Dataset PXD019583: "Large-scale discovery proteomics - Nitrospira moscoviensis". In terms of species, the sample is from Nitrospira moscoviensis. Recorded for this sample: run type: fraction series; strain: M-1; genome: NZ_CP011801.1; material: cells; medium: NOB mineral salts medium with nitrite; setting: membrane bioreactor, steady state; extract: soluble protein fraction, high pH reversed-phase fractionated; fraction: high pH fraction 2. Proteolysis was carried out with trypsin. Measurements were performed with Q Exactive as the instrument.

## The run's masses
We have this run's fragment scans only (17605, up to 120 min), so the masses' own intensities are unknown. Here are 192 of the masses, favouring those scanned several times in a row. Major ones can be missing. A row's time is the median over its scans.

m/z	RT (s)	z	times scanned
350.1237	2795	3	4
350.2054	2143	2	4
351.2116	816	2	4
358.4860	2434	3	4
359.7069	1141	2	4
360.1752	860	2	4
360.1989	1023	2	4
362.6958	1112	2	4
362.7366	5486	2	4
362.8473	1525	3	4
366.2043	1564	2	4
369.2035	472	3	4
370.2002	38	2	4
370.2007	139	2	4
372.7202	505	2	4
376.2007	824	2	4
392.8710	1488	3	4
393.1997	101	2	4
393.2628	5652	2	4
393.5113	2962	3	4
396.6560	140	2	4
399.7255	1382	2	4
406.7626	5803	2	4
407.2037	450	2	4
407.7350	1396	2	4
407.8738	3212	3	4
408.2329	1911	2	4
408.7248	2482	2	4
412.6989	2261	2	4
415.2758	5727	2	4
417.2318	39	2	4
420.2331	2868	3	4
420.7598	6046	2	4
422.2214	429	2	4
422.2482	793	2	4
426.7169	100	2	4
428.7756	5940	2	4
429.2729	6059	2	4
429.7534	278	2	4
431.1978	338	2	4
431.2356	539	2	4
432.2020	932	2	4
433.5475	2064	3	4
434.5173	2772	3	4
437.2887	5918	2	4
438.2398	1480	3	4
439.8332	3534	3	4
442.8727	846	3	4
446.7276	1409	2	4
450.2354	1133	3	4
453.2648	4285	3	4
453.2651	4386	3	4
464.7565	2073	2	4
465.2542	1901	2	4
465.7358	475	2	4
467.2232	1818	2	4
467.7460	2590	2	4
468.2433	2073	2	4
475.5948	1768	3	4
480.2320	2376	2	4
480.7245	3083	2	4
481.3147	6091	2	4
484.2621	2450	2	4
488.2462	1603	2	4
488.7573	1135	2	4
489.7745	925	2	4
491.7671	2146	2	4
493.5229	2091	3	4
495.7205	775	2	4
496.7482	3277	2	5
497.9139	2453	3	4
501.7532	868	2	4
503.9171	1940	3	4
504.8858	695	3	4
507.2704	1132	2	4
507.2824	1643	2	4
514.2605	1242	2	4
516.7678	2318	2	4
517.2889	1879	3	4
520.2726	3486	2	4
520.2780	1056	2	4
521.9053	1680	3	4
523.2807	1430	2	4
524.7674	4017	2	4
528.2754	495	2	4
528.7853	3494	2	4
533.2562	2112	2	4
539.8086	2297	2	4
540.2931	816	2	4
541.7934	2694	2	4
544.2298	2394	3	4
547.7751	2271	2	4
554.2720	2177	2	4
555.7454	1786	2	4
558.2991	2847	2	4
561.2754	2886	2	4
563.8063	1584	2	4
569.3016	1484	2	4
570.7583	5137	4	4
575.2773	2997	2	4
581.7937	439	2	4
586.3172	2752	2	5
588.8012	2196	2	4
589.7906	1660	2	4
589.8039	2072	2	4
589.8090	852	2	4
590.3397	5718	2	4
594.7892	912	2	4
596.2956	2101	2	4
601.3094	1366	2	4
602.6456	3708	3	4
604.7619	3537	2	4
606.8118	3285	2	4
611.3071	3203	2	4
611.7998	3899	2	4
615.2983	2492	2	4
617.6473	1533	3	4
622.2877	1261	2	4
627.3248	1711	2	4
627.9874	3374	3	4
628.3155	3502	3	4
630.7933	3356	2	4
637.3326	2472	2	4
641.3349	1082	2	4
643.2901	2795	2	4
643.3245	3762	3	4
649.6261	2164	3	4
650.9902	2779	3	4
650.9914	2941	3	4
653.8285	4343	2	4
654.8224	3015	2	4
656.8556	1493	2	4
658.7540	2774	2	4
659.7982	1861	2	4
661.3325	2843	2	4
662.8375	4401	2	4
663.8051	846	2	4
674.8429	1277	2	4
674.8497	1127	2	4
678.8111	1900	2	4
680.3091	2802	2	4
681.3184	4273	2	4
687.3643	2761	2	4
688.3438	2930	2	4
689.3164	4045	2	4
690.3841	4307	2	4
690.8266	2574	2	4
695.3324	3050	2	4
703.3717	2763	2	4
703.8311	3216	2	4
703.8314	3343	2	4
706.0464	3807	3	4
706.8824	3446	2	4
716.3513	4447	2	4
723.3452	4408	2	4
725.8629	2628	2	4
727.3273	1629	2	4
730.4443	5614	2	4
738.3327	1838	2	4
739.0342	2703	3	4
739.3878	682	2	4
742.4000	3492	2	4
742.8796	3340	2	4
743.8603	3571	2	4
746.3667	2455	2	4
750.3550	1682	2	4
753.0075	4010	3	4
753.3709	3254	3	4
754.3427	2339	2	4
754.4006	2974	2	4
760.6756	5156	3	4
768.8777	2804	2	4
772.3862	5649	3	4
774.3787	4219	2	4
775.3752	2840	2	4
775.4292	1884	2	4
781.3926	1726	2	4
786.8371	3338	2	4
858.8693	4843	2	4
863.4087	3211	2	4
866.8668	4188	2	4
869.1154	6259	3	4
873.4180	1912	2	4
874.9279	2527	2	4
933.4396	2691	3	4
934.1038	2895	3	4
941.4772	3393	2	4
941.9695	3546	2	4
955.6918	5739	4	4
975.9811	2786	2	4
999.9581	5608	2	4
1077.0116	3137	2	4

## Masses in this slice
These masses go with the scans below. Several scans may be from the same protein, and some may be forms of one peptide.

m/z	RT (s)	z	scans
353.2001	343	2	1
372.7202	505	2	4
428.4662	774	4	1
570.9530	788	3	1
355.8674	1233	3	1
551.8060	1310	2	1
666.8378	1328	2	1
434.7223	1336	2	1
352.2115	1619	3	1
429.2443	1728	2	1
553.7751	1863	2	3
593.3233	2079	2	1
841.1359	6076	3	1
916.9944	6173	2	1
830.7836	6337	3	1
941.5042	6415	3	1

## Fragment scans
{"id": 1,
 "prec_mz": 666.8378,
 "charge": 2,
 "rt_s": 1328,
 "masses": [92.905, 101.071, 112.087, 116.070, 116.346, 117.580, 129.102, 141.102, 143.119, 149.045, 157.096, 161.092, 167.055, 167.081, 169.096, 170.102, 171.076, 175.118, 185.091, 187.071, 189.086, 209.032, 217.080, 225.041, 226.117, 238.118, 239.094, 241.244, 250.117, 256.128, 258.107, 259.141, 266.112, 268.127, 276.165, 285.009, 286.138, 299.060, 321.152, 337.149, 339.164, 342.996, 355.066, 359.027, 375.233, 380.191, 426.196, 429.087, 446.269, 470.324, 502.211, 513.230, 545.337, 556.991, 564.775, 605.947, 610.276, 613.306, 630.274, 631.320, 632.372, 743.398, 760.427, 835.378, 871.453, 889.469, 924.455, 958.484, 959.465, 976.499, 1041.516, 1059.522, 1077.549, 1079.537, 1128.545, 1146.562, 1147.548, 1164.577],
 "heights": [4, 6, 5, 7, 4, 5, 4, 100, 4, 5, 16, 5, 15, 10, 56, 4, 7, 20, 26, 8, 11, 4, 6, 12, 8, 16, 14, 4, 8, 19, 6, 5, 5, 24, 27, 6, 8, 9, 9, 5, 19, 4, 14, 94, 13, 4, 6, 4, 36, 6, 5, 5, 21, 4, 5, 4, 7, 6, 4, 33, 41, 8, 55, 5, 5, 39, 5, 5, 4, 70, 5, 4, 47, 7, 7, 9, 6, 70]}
Annotation: 175.118 -> y1, 276.165 -> y2, 375.233 -> y3, 446.269 -> y4, 545.337 -> y5, 632.372 -> y6, 760.427 -> y7, 889.469 -> y8, 976.499 -> y9, 1077.549 -> y10, 1164.577 -> y11, 631.320 -> y12++, 169.096 -> b2, 256.128 -> b3, 259.141 -> y2-NH3, 743.398 -> y7-NH3, 871.453 -> y8-H2O, 958.484 -> y9-H2O, 959.465 -> y9-NH3, 1146.562 -> y11-H2O, 1147.548 -> y11-NH3, 238.118 -> b3-H2O, 339.164 -> b4-H2O, 426.196 -> b5-H2O, 141.102 -> a2, 157.096 -> int. PS-CO, 161.092 -> int. ST-CO, 167.081 -> int. PS-H2O, 171.076 -> int. ST-H2O, 185.091 -> int. PS, 189.086 -> int. ST, 217.080 -> int. SE, 258.107 -> int. EQ, 268.127 -> int. PST-H2O, 286.138 -> int. PST, 502.211 -> int. PSTSE, 101.071 -> immonium Q, 112.087 -> immonium R-NH3, 170.102 -> b2 isotope
Leading candidate: APSTSEQSVAVTR
Certainty: 99%
From: Uncharacterized protein (NITMOv2_2497, A0A0K2GD88)

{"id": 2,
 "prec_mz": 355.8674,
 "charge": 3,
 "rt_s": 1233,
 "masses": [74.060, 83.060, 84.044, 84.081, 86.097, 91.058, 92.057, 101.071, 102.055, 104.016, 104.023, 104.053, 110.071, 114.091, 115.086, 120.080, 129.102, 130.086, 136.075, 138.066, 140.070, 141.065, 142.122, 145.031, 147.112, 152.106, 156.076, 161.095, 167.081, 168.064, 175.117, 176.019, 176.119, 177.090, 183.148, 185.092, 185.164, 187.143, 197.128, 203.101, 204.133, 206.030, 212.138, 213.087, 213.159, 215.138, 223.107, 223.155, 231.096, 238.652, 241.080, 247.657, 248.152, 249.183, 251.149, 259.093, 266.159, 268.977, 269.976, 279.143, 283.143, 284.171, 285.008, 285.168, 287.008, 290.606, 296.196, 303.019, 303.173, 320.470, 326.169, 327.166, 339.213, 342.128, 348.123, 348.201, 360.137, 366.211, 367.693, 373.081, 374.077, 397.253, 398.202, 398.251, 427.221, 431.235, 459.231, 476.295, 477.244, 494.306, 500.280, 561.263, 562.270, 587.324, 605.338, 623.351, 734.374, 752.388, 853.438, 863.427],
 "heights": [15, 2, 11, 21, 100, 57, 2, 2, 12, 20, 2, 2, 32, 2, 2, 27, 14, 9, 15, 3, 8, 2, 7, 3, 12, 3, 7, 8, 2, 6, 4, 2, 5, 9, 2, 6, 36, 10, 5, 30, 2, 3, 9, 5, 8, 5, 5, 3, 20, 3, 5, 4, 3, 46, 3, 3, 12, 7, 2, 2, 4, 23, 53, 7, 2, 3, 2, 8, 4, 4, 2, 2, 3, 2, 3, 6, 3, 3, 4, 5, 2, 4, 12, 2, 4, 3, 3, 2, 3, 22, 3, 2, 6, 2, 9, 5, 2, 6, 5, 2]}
Annotation: 147.112 -> y1, 74.060 -> y1++, 284.171 -> y2, 397.253 -> y3, 494.306 -> y4, 247.657 -> y4++, 623.351 -> y5, 752.388 -> y6, 853.438 -> y7, 427.221 -> y7++, 213.159 -> b2, 129.102 -> y1-H2O, 130.086 -> y1-NH3, 266.159 -> y2-H2O, 476.295 -> y4-H2O, 605.338 -> y5-H2O, 303.173 -> y5-H2O++, 734.374 -> y6-H2O, 367.693 -> y6-H2O++, 296.196 -> b3-H2O, 185.164 -> a2, 342.128 -> int. TEE-H2O, 348.201 -> int. PLH, 360.137 -> int. TEE, 477.244 -> int. EPLH, 84.044 -> immonium E-H2O, 84.081 -> immonium K-NH3, 86.097 -> immonium L/I, 102.055 -> immonium E, 110.071 -> immonium H
Leading candidate: VLTEEPLHK
Certainty: 99%
From: Putative Mannosyltransferase (NITMOv2_3519, A0A0K2GG51)

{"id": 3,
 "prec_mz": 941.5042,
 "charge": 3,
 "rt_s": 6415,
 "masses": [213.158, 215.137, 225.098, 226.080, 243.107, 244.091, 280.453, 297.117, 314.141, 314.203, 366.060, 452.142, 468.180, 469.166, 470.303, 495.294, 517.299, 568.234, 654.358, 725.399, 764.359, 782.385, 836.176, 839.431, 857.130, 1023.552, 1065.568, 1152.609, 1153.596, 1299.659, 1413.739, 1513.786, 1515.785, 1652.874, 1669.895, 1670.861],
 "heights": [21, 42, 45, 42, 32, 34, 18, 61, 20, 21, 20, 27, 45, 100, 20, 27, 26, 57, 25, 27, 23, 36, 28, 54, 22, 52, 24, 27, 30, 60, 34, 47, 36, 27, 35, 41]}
Annotation: 517.299 -> y4, 654.358 -> y5, 725.399 -> y6, 839.431 -> y7, 1023.552 -> y9, 1152.609 -> y10, 1299.659 -> y11, 1513.786 -> y13, 1669.895 -> y15, 243.107 -> b2, 314.141 -> b3, 1153.596 -> b23++, 225.098 -> b2-H2O, 226.080 -> b2-NH3, 297.117 -> b3-NH3, 468.180 -> b5-H2O, 469.166 -> b5-NH3, 568.234 -> b6-NH3, 1065.568 -> b11-NH3, 1652.874 -> b17-H2O, 213.158 -> int. VL, 215.137 -> int. LT, 244.091 -> int. AGD, 314.203 -> int. VLT
Leading candidate: QNAGDVLTIVAAGVTLFEALNAHEQLK
Certainty: 90%
From: Transketolase (Tktl, A0A0K2GG43)

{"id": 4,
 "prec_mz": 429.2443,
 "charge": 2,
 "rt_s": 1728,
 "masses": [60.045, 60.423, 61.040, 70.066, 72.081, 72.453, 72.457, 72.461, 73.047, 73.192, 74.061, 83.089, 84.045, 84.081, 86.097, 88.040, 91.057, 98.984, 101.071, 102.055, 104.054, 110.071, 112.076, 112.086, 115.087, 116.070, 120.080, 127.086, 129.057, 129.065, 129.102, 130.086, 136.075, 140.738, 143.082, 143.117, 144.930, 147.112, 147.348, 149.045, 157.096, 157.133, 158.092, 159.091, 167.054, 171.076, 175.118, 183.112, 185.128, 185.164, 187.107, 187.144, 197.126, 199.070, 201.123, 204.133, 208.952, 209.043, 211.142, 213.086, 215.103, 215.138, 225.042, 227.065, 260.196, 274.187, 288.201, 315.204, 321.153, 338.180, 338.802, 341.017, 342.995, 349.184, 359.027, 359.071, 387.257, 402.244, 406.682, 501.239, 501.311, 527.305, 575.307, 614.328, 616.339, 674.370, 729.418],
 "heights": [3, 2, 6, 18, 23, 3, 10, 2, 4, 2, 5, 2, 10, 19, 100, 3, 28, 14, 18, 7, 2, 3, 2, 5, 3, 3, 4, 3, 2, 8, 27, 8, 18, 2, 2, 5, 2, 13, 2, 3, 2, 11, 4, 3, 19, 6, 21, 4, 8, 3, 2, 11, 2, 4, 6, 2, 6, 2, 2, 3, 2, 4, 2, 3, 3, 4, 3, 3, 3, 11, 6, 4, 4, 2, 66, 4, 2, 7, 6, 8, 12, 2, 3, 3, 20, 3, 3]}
Annotation: 175.118 -> y1, 274.187 -> y2, 402.244 -> y3, 501.311 -> y4, 616.339 -> y5, 729.418 -> y6, 129.065 -> b2, 158.092 -> y1-NH3, 101.071 -> a2, 72.081 -> immonium V, 84.045 -> immonium Q-NH3, 86.097 -> immonium L/I, 88.040 -> immonium D, 112.086 -> immonium R-NH3
Leading candidate: GALDVQVR
Certainty: 99%
From: Malate dehydrogenase (Oxaloacetate-decarboxylating) (maeA, A0A0K2GC35)

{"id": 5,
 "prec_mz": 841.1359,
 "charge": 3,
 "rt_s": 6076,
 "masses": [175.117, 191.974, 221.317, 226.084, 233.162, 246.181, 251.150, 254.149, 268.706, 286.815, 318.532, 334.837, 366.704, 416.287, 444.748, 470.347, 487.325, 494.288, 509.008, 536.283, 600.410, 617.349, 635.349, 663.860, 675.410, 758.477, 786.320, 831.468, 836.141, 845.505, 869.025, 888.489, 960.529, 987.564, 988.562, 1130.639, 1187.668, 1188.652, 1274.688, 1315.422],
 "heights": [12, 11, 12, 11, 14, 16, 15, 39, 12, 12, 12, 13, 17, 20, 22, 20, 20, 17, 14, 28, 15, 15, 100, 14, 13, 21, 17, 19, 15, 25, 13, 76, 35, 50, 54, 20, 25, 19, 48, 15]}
Annotation: 246.181 -> y2, 416.287 -> y4, 487.325 -> y5, 600.410 -> y6, 758.477 -> y8, 845.505 -> y9, 960.529 -> y10, 1130.639 -> y12, 1187.668 -> y13, 1274.688 -> y14, 251.150 -> b2, 536.283 -> b5, 635.349 -> b6, 366.704 -> b7++, 831.468 -> b8, 888.489 -> b9, 444.748 -> b9++, 987.564 -> b10, 494.288 -> b10++, 617.349 -> b6-H2O, 254.149 -> int. PVG, 988.562 -> b10 isotope
Leading candidate: HLVADVPVGVFLSGGIDSGTLAGLVK
Certainty: 99%
From: asparagine synthase (glutamine-hydrolyzing) (NITMOv2_3492, A0A0K2GGA1)

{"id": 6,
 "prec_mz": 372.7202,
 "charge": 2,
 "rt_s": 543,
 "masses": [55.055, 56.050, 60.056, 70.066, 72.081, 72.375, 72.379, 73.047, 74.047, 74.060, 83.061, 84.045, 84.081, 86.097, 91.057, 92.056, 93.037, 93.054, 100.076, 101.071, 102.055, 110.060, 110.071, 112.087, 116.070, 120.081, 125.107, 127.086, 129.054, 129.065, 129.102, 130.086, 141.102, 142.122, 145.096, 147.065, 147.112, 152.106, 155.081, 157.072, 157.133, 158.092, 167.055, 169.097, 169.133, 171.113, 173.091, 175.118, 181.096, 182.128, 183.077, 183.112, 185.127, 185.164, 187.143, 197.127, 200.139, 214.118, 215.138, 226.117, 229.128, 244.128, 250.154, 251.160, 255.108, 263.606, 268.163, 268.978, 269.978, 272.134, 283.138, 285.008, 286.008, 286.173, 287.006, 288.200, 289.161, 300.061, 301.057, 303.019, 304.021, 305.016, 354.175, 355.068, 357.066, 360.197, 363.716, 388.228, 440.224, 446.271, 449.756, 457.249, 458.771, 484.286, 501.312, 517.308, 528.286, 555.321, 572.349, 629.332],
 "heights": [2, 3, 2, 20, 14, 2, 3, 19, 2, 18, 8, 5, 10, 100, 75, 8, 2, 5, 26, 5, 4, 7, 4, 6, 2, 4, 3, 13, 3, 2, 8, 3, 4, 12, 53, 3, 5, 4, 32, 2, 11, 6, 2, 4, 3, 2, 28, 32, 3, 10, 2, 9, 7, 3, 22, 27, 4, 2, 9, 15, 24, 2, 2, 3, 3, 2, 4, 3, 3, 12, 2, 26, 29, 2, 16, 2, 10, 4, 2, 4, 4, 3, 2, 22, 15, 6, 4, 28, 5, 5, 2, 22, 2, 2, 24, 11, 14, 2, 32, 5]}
Annotation: 175.118 -> y1, 289.161 -> y2, 388.228 -> y3, 501.312 -> y4, 251.160 -> y4++, 572.349 -> y5, 173.091 -> b2, 244.128 -> b3, 158.092 -> y1-NH3, 272.134 -> y2-NH3, 484.286 -> y4-NH3, 555.321 -> y5-NH3, 155.081 -> b2-H2O, 226.117 -> b3-H2O, 145.096 -> a2, 363.716 -> parent-H2O++, 72.081 -> immonium V, 74.060 -> immonium T, 86.097 -> immonium L/I, 112.087 -> immonium R-NH3
Leading candidate: ATALVNR
Certainty: 95%
From: Putative Universal stress protein (NITMOv2_3861, A0A0K2GH07)
Probably mixed in: LTAPANR [z=2] - 215.138 -> b2, 286.173 -> b3, 360.197 -> y3, 457.249 -> y4, 528.286 -> y5, 629.332 -> y6

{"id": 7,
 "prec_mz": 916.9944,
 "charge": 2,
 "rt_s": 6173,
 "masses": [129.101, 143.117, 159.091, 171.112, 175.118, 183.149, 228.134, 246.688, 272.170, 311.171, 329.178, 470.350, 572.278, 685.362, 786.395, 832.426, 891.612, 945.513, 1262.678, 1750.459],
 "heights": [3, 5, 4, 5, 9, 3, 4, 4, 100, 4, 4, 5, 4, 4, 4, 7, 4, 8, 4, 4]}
Annotation: 175.118 -> y1, 272.170 -> y2, 572.278 -> y6, 685.362 -> y7, 832.426 -> y8, 945.513 -> y9, 1262.678 -> y12, 171.112 -> b2, 143.117 -> a2, 228.134 -> int. GLG, 329.178 -> int. GLGT
Leading candidate: IGLGTEGFILFLGGADPR
Certainty: 90%
From: Putative Mannosyltransferase (NITMOv2_3519, A0A0K2GG51)

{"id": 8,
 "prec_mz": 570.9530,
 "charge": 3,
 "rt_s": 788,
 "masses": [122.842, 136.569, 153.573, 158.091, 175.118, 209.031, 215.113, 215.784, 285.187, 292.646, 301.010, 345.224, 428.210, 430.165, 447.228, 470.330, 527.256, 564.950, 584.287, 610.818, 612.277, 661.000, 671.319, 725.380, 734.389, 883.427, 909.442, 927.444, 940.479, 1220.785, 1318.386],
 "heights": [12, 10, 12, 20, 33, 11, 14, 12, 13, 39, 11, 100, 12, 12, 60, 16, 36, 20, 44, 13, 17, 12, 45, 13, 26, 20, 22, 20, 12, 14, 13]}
Annotation: 175.118 -> y1, 447.228 -> y4, 584.287 -> y5, 292.646 -> y5++, 671.319 -> y6, 734.389 -> y13++, 927.444 -> b8, 158.091 -> y1-NH3, 136.569 -> y2-NH3++, 215.113 -> y4-H2O++, 610.818 -> y11-NH3++, 725.380 -> y13-H2O++, 909.442 -> b8-H2O, 564.950 -> parent-H2O+++
Leading candidate: ENTERPVTISHGTNR
Certainty: 90%
From: UDP-N-acetylglucosamine 2-epimerase-like protein (NITMOv2_3399, A0A0K2GFR0)

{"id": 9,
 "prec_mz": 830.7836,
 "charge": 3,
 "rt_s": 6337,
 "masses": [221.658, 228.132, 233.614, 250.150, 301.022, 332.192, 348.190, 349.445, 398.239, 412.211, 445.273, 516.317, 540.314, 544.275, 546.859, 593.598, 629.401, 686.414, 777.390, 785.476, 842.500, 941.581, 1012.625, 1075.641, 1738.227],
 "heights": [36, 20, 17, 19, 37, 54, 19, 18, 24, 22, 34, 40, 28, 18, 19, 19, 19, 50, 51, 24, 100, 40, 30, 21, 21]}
Annotation: 332.192 -> y3, 445.273 -> y4, 516.317 -> y5, 629.401 -> y6, 686.414 -> y7, 785.476 -> y8, 842.500 -> y9, 941.581 -> y10, 1012.625 -> y11, 348.190 -> b3, 250.150 -> y5-NH3++, 544.275 -> b5-H2O, 228.132 -> int. LN
Leading candidate: LSFVDMATGSLGQGLAVGVGLALNAK as its M+1 isotope
Certainty: 90%
From: Transketolase (Tktl, A0A0K2GG43)

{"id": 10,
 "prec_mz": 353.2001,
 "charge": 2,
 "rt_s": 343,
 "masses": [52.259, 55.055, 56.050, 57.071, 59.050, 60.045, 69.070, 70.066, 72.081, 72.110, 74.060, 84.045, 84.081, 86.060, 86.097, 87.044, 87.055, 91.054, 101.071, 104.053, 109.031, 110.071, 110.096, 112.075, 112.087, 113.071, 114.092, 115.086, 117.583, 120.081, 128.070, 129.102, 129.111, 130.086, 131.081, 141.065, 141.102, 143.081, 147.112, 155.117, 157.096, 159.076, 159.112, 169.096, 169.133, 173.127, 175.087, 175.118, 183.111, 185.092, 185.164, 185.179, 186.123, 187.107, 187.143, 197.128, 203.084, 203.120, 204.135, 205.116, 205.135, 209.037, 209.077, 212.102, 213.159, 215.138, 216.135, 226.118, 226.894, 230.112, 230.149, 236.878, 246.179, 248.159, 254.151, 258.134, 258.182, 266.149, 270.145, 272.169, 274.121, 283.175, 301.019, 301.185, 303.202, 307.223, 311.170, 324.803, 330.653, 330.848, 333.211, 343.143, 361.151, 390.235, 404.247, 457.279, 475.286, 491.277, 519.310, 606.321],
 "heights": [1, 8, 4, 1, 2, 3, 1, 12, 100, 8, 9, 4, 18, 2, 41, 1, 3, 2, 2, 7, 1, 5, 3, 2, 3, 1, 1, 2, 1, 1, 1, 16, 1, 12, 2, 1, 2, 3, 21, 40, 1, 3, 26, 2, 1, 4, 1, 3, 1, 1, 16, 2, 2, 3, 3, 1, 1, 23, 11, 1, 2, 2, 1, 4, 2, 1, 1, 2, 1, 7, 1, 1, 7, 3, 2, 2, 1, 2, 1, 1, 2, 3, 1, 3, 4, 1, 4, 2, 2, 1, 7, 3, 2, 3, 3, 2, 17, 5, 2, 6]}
Annotation: 147.112 -> y1, 246.179 -> y2, 333.211 -> y3, 404.247 -> y4, 475.286 -> y5, 606.321 -> y6, 129.102 -> y1-H2O, 130.086 -> y1-NH3, 457.279 -> y5-H2O, 203.120 -> a2, 212.102 -> int. AAS-H2O, 230.112 -> int. AAS, 274.121 -> int. MAA, 361.151 -> int. MAAS, 60.045 -> immonium S, 72.081 -> immonium V, 84.081 -> immonium K-NH3, 104.053 -> immonium M
Leading candidate: VMAASVK
Certainty: 99%
From: Putative Universal stress protein (NITMOv2_3861, A0A0K2GH07)

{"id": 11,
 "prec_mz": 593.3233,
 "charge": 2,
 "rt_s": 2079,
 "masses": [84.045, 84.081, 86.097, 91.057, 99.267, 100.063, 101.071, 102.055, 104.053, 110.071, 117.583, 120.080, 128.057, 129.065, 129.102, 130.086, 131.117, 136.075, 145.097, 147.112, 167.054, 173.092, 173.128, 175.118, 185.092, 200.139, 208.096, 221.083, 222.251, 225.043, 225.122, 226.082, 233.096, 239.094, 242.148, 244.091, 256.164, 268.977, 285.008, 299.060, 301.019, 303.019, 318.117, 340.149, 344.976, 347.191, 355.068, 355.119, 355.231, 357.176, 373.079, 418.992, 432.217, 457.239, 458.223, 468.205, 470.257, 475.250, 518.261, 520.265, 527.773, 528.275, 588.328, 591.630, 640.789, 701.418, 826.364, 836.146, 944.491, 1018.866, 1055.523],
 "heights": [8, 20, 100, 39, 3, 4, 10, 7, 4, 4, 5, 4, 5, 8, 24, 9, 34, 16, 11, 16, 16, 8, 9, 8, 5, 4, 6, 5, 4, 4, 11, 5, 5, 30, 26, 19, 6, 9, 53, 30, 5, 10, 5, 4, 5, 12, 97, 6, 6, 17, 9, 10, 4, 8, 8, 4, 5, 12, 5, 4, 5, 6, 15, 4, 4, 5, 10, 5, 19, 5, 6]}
Annotation: 147.112 -> y1, 347.191 -> y3, 475.250 -> y4, 588.328 -> y5, 701.418 -> y6, 944.491 -> y8, 242.148 -> b2, 357.176 -> b3, 129.102 -> y1-H2O, 130.086 -> y1-NH3, 457.239 -> y4-H2O, 458.223 -> y4-NH3, 1055.523 -> y9-NH3, 527.773 -> y9-H2O++, 528.275 -> y9-NH3++, 225.122 -> b2-NH3, 340.149 -> b3-NH3, 468.205 -> b4-NH3, 355.231 -> int. QLI, 470.257 -> int. DQLI, 84.045 -> immonium E-H2O, 84.081 -> immonium K-NH3, 86.097 -> immonium L/I, 101.071 -> immonium Q, 102.055 -> immonium E
Leading candidate: LQDQLIQAEK
Certainty: 99%
From: histidine kinase (NITMOv2_4093, A0A0K2GHQ3)

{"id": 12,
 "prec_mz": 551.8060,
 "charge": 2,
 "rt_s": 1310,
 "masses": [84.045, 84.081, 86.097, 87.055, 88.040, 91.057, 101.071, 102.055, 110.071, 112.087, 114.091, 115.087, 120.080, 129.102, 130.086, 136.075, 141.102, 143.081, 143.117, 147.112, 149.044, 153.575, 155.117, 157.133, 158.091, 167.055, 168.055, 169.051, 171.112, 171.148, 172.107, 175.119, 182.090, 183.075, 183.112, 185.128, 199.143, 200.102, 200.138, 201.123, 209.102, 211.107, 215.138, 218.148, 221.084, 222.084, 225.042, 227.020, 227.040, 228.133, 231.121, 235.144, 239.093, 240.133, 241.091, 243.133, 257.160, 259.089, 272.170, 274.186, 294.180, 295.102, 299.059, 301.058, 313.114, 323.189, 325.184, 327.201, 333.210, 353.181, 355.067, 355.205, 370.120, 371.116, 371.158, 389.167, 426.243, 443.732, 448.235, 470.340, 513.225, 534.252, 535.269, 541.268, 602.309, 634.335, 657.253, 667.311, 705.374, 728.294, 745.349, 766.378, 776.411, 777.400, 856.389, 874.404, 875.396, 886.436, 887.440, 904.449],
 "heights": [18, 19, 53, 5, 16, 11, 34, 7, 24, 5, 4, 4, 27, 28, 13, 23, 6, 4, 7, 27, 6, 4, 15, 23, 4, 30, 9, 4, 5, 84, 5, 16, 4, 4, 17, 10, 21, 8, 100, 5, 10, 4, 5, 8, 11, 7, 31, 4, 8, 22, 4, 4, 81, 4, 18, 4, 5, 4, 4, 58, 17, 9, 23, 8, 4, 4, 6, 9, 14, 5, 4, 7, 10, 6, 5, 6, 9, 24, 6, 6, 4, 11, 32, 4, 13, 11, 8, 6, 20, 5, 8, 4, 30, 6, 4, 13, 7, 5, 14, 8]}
Annotation: 147.112 -> y1, 333.210 -> y3, 448.235 -> y4, 535.269 -> y5, 634.335 -> y6, 705.374 -> y7, 776.411 -> y8, 199.143 -> b2, 327.201 -> b3, 129.102 -> y1-H2O, 130.086 -> y1-NH3, 887.440 -> y9-NH3, 443.732 -> y9-H2O++, 171.148 -> a2, 389.167 -> int. VSDS, 84.045 -> immonium Q-NH3, 84.081 -> immonium K-NH3, 88.040 -> immonium D, 101.071 -> immonium Q
Leading candidate: VVQAAVSDSVK
Certainty: 99%
From: asparagine synthase (glutamine-hydrolyzing) (NITMOv2_3492, A0A0K2GGA1)

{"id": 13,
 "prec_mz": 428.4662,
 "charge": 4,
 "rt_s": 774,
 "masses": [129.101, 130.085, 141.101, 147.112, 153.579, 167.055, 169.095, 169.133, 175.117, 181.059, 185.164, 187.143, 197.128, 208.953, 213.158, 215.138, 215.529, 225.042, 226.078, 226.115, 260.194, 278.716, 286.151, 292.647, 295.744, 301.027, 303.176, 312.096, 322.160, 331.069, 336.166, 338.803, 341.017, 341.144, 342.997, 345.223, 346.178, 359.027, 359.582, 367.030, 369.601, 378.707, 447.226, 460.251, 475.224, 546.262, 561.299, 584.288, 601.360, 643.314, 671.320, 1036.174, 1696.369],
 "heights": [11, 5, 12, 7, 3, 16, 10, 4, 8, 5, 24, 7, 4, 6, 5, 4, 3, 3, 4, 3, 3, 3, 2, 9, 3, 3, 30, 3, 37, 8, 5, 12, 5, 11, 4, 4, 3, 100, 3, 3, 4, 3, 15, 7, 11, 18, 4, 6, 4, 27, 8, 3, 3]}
Same neutral mass as scan 8, at another charge and at about the same time. Shared peaks include scan 8's y1, y4, y5, y5++ and y6.
Annotation: 175.117 -> y1, 447.226 -> y4, 584.288 -> y5, 292.647 -> y5++, 671.320 -> y6, 336.166 -> y6++, 226.078 -> b2-H2O
Leading candidate: ENTERPVTISHGTNR
Certainty: 90%
From: UDP-N-acetylglucosamine 2-epimerase-like protein (NITMOv2_3399, A0A0K2GFR0)

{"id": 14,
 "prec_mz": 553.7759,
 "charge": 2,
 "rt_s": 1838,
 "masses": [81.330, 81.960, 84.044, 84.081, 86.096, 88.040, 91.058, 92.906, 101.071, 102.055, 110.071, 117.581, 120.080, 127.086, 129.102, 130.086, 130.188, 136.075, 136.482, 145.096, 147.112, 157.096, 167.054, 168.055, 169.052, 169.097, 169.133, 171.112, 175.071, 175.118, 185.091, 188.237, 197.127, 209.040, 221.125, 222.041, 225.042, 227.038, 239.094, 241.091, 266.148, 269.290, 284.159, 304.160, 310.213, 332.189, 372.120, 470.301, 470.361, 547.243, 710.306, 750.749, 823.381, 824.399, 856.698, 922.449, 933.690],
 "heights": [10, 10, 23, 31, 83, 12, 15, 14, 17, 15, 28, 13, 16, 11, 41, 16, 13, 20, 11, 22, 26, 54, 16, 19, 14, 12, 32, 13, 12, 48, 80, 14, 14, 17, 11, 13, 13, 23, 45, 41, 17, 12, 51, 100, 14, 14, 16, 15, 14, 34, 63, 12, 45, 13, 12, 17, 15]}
Annotation: 175.118 -> y1, 304.160 -> y2, 547.243 -> y5, 710.306 -> y6, 823.381 -> y7, 922.449 -> y8, 185.091 -> b2, 284.159 -> b3, 266.148 -> b3-H2O, 157.096 -> a2, 169.133 -> int. PV-CO, 197.127 -> int. PV, 310.213 -> int. PVL, 84.044 -> immonium E-H2O, 86.096 -> immonium L/I, 88.040 -> immonium D, 102.055 -> immonium E, 136.075 -> immonium Y
Leading candidate: SPVLYGADER
Certainty: 99%
From: Transketolase (Tktl, A0A0K2GG43)

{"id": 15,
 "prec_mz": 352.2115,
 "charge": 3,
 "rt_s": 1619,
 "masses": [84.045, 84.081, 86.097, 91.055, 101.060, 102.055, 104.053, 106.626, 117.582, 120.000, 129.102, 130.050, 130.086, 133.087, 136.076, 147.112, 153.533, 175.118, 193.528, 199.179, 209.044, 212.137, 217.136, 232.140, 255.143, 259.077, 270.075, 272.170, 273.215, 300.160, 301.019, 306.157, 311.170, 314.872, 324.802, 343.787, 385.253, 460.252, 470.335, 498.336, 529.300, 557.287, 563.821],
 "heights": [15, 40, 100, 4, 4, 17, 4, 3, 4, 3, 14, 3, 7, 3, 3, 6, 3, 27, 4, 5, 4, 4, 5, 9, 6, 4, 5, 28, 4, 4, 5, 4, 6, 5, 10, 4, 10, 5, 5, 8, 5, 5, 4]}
Annotation: 175.118 -> y1, 272.170 -> y2, 385.253 -> y3, 498.336 -> y4, 557.287 -> b5, 255.143 -> y2-NH3, 311.170 -> b3-H2O, 84.045 -> immonium E-H2O, 84.081 -> immonium K-NH3, 86.097 -> immonium L/I, 102.055 -> immonium E
Leading candidate: KAEVEILPR
Certainty: 99%
From: Putative Sugar nucleotidyltransferase (NITMOv2_0604, A0A0K2G7Y4)

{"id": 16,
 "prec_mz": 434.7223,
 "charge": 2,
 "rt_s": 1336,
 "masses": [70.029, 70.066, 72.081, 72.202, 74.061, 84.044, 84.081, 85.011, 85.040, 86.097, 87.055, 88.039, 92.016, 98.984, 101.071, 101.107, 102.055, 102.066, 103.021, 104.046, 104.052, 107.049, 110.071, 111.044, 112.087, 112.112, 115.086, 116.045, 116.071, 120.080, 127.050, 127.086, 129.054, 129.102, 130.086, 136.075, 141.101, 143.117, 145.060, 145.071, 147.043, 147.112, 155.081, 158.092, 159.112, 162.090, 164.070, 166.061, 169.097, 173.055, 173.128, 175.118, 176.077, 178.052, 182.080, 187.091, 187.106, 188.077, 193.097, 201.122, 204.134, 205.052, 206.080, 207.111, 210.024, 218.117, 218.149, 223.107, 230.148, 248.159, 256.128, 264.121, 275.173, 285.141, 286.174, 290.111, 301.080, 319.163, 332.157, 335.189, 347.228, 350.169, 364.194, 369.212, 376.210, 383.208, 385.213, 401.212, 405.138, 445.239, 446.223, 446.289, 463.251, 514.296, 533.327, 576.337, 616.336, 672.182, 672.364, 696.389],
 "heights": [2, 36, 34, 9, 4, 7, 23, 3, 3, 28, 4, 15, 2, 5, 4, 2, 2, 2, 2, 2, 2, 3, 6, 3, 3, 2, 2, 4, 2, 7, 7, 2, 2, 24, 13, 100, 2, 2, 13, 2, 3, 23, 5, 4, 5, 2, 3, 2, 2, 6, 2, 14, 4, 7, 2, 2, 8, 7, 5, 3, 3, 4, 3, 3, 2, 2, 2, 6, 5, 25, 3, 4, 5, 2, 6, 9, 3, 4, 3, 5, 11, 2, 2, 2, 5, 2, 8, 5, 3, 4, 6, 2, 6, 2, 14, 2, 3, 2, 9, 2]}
Annotation: 147.112 -> y1, 248.159 -> y2, 347.228 -> y3, 533.327 -> y5, 696.389 -> y6, 173.055 -> b2, 129.102 -> y1-H2O, 130.086 -> y1-NH3, 230.148 -> y2-H2O, 405.138 -> b4-H2O, 88.039 -> a1, 145.060 -> a2, 286.174 -> int. SVV, 332.157 -> int. YSV-H2O, 350.169 -> int. YSV, 72.081 -> immonium V, 74.061 -> immonium T, 84.081 -> immonium K-NH3, 101.107 -> immonium K, 136.075 -> immonium Y
Leading candidate: DGYSVVTK
Certainty: 99%
From: Putative Universal stress protein (NITMOv2_3861, A0A0K2GH07)

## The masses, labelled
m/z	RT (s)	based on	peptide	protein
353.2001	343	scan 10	VMAASVK	Putative Universal stress protein (A0A0K2GH07)
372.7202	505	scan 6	ATALVNR	Putative Universal stress protein (A0A0K2GH07)
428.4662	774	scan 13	ENTERPVTISHGTNR	UDP-N-acetylglucosamine 2-epimerase-like protein (A0A0K2GFR0)
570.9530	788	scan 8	ENTERPVTISHGTNR	UDP-N-acetylglucosamine 2-epimerase-like protein (A0A0K2GFR0)
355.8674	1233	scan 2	VLTEEPLHK	Putative Mannosyltransferase (A0A0K2GG51)
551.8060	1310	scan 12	VVQAAVSDSVK	asparagine synthase (glutamine-hydrolyzing) (A0A0K2GGA1)
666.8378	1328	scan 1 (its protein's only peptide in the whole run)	APSTSEQSVAVTR	Uncharacterized protein (A0A0K2GD88) (rests on one peptide)
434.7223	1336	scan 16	DGYSVVTK	Putative Universal stress protein (A0A0K2GH07)
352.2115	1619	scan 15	KAEVEILPR	Putative Sugar nucleotidyltransferase (A0A0K2G7Y4)
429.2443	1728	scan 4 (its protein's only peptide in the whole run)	GALDVQVR	maeA (rests on one peptide)
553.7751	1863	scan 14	SPVLYGADER	Tktl
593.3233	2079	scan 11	LQDQLIQAEK	histidine kinase (A0A0K2GHQ3)
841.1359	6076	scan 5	HLVADVPVGVFLSGGIDSGTLAGLVK	asparagine synthase (glutamine-hydrolyzing) (A0A0K2GGA1)
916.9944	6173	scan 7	IGLGTEGFILFLGGADPR	Putative Mannosyltransferase (A0A0K2GG51)
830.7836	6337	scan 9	LSFVDMATGSLGQGLAVGVGLALNAK as its M+1 isotope	Tktl
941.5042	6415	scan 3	QNAGDVLTIVAAGVTLFEALNAHEQLK	Tktl

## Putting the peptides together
- Scans 2 and 7: 2 peptides of Putative Mannosyltransferase (NITMOv2_3519, A0A0K2GG51). These scans cover residues 186-203 and 329-337 of its 372 residues.
- Scans 3, 9 and 14: 3 peptides of Transketolase (Tktl, A0A0K2GG43). These scans cover residues 114-139, 478-487 and 498-524 of its 621 residues.
- Scans 5 and 12: 2 peptides of asparagine synthase (glutamine-hydrolyzing) (NITMOv2_3492, A0A0K2GGA1). These scans cover residues 248-258 and 260-285 of its 606 residues.
- Scans 6, 10 and 16: 3 peptides of Putative Universal stress protein (NITMOv2_3861, A0A0K2GH07). These scans cover residues 56-62, 220-226 and 234-241 of its 299 residues.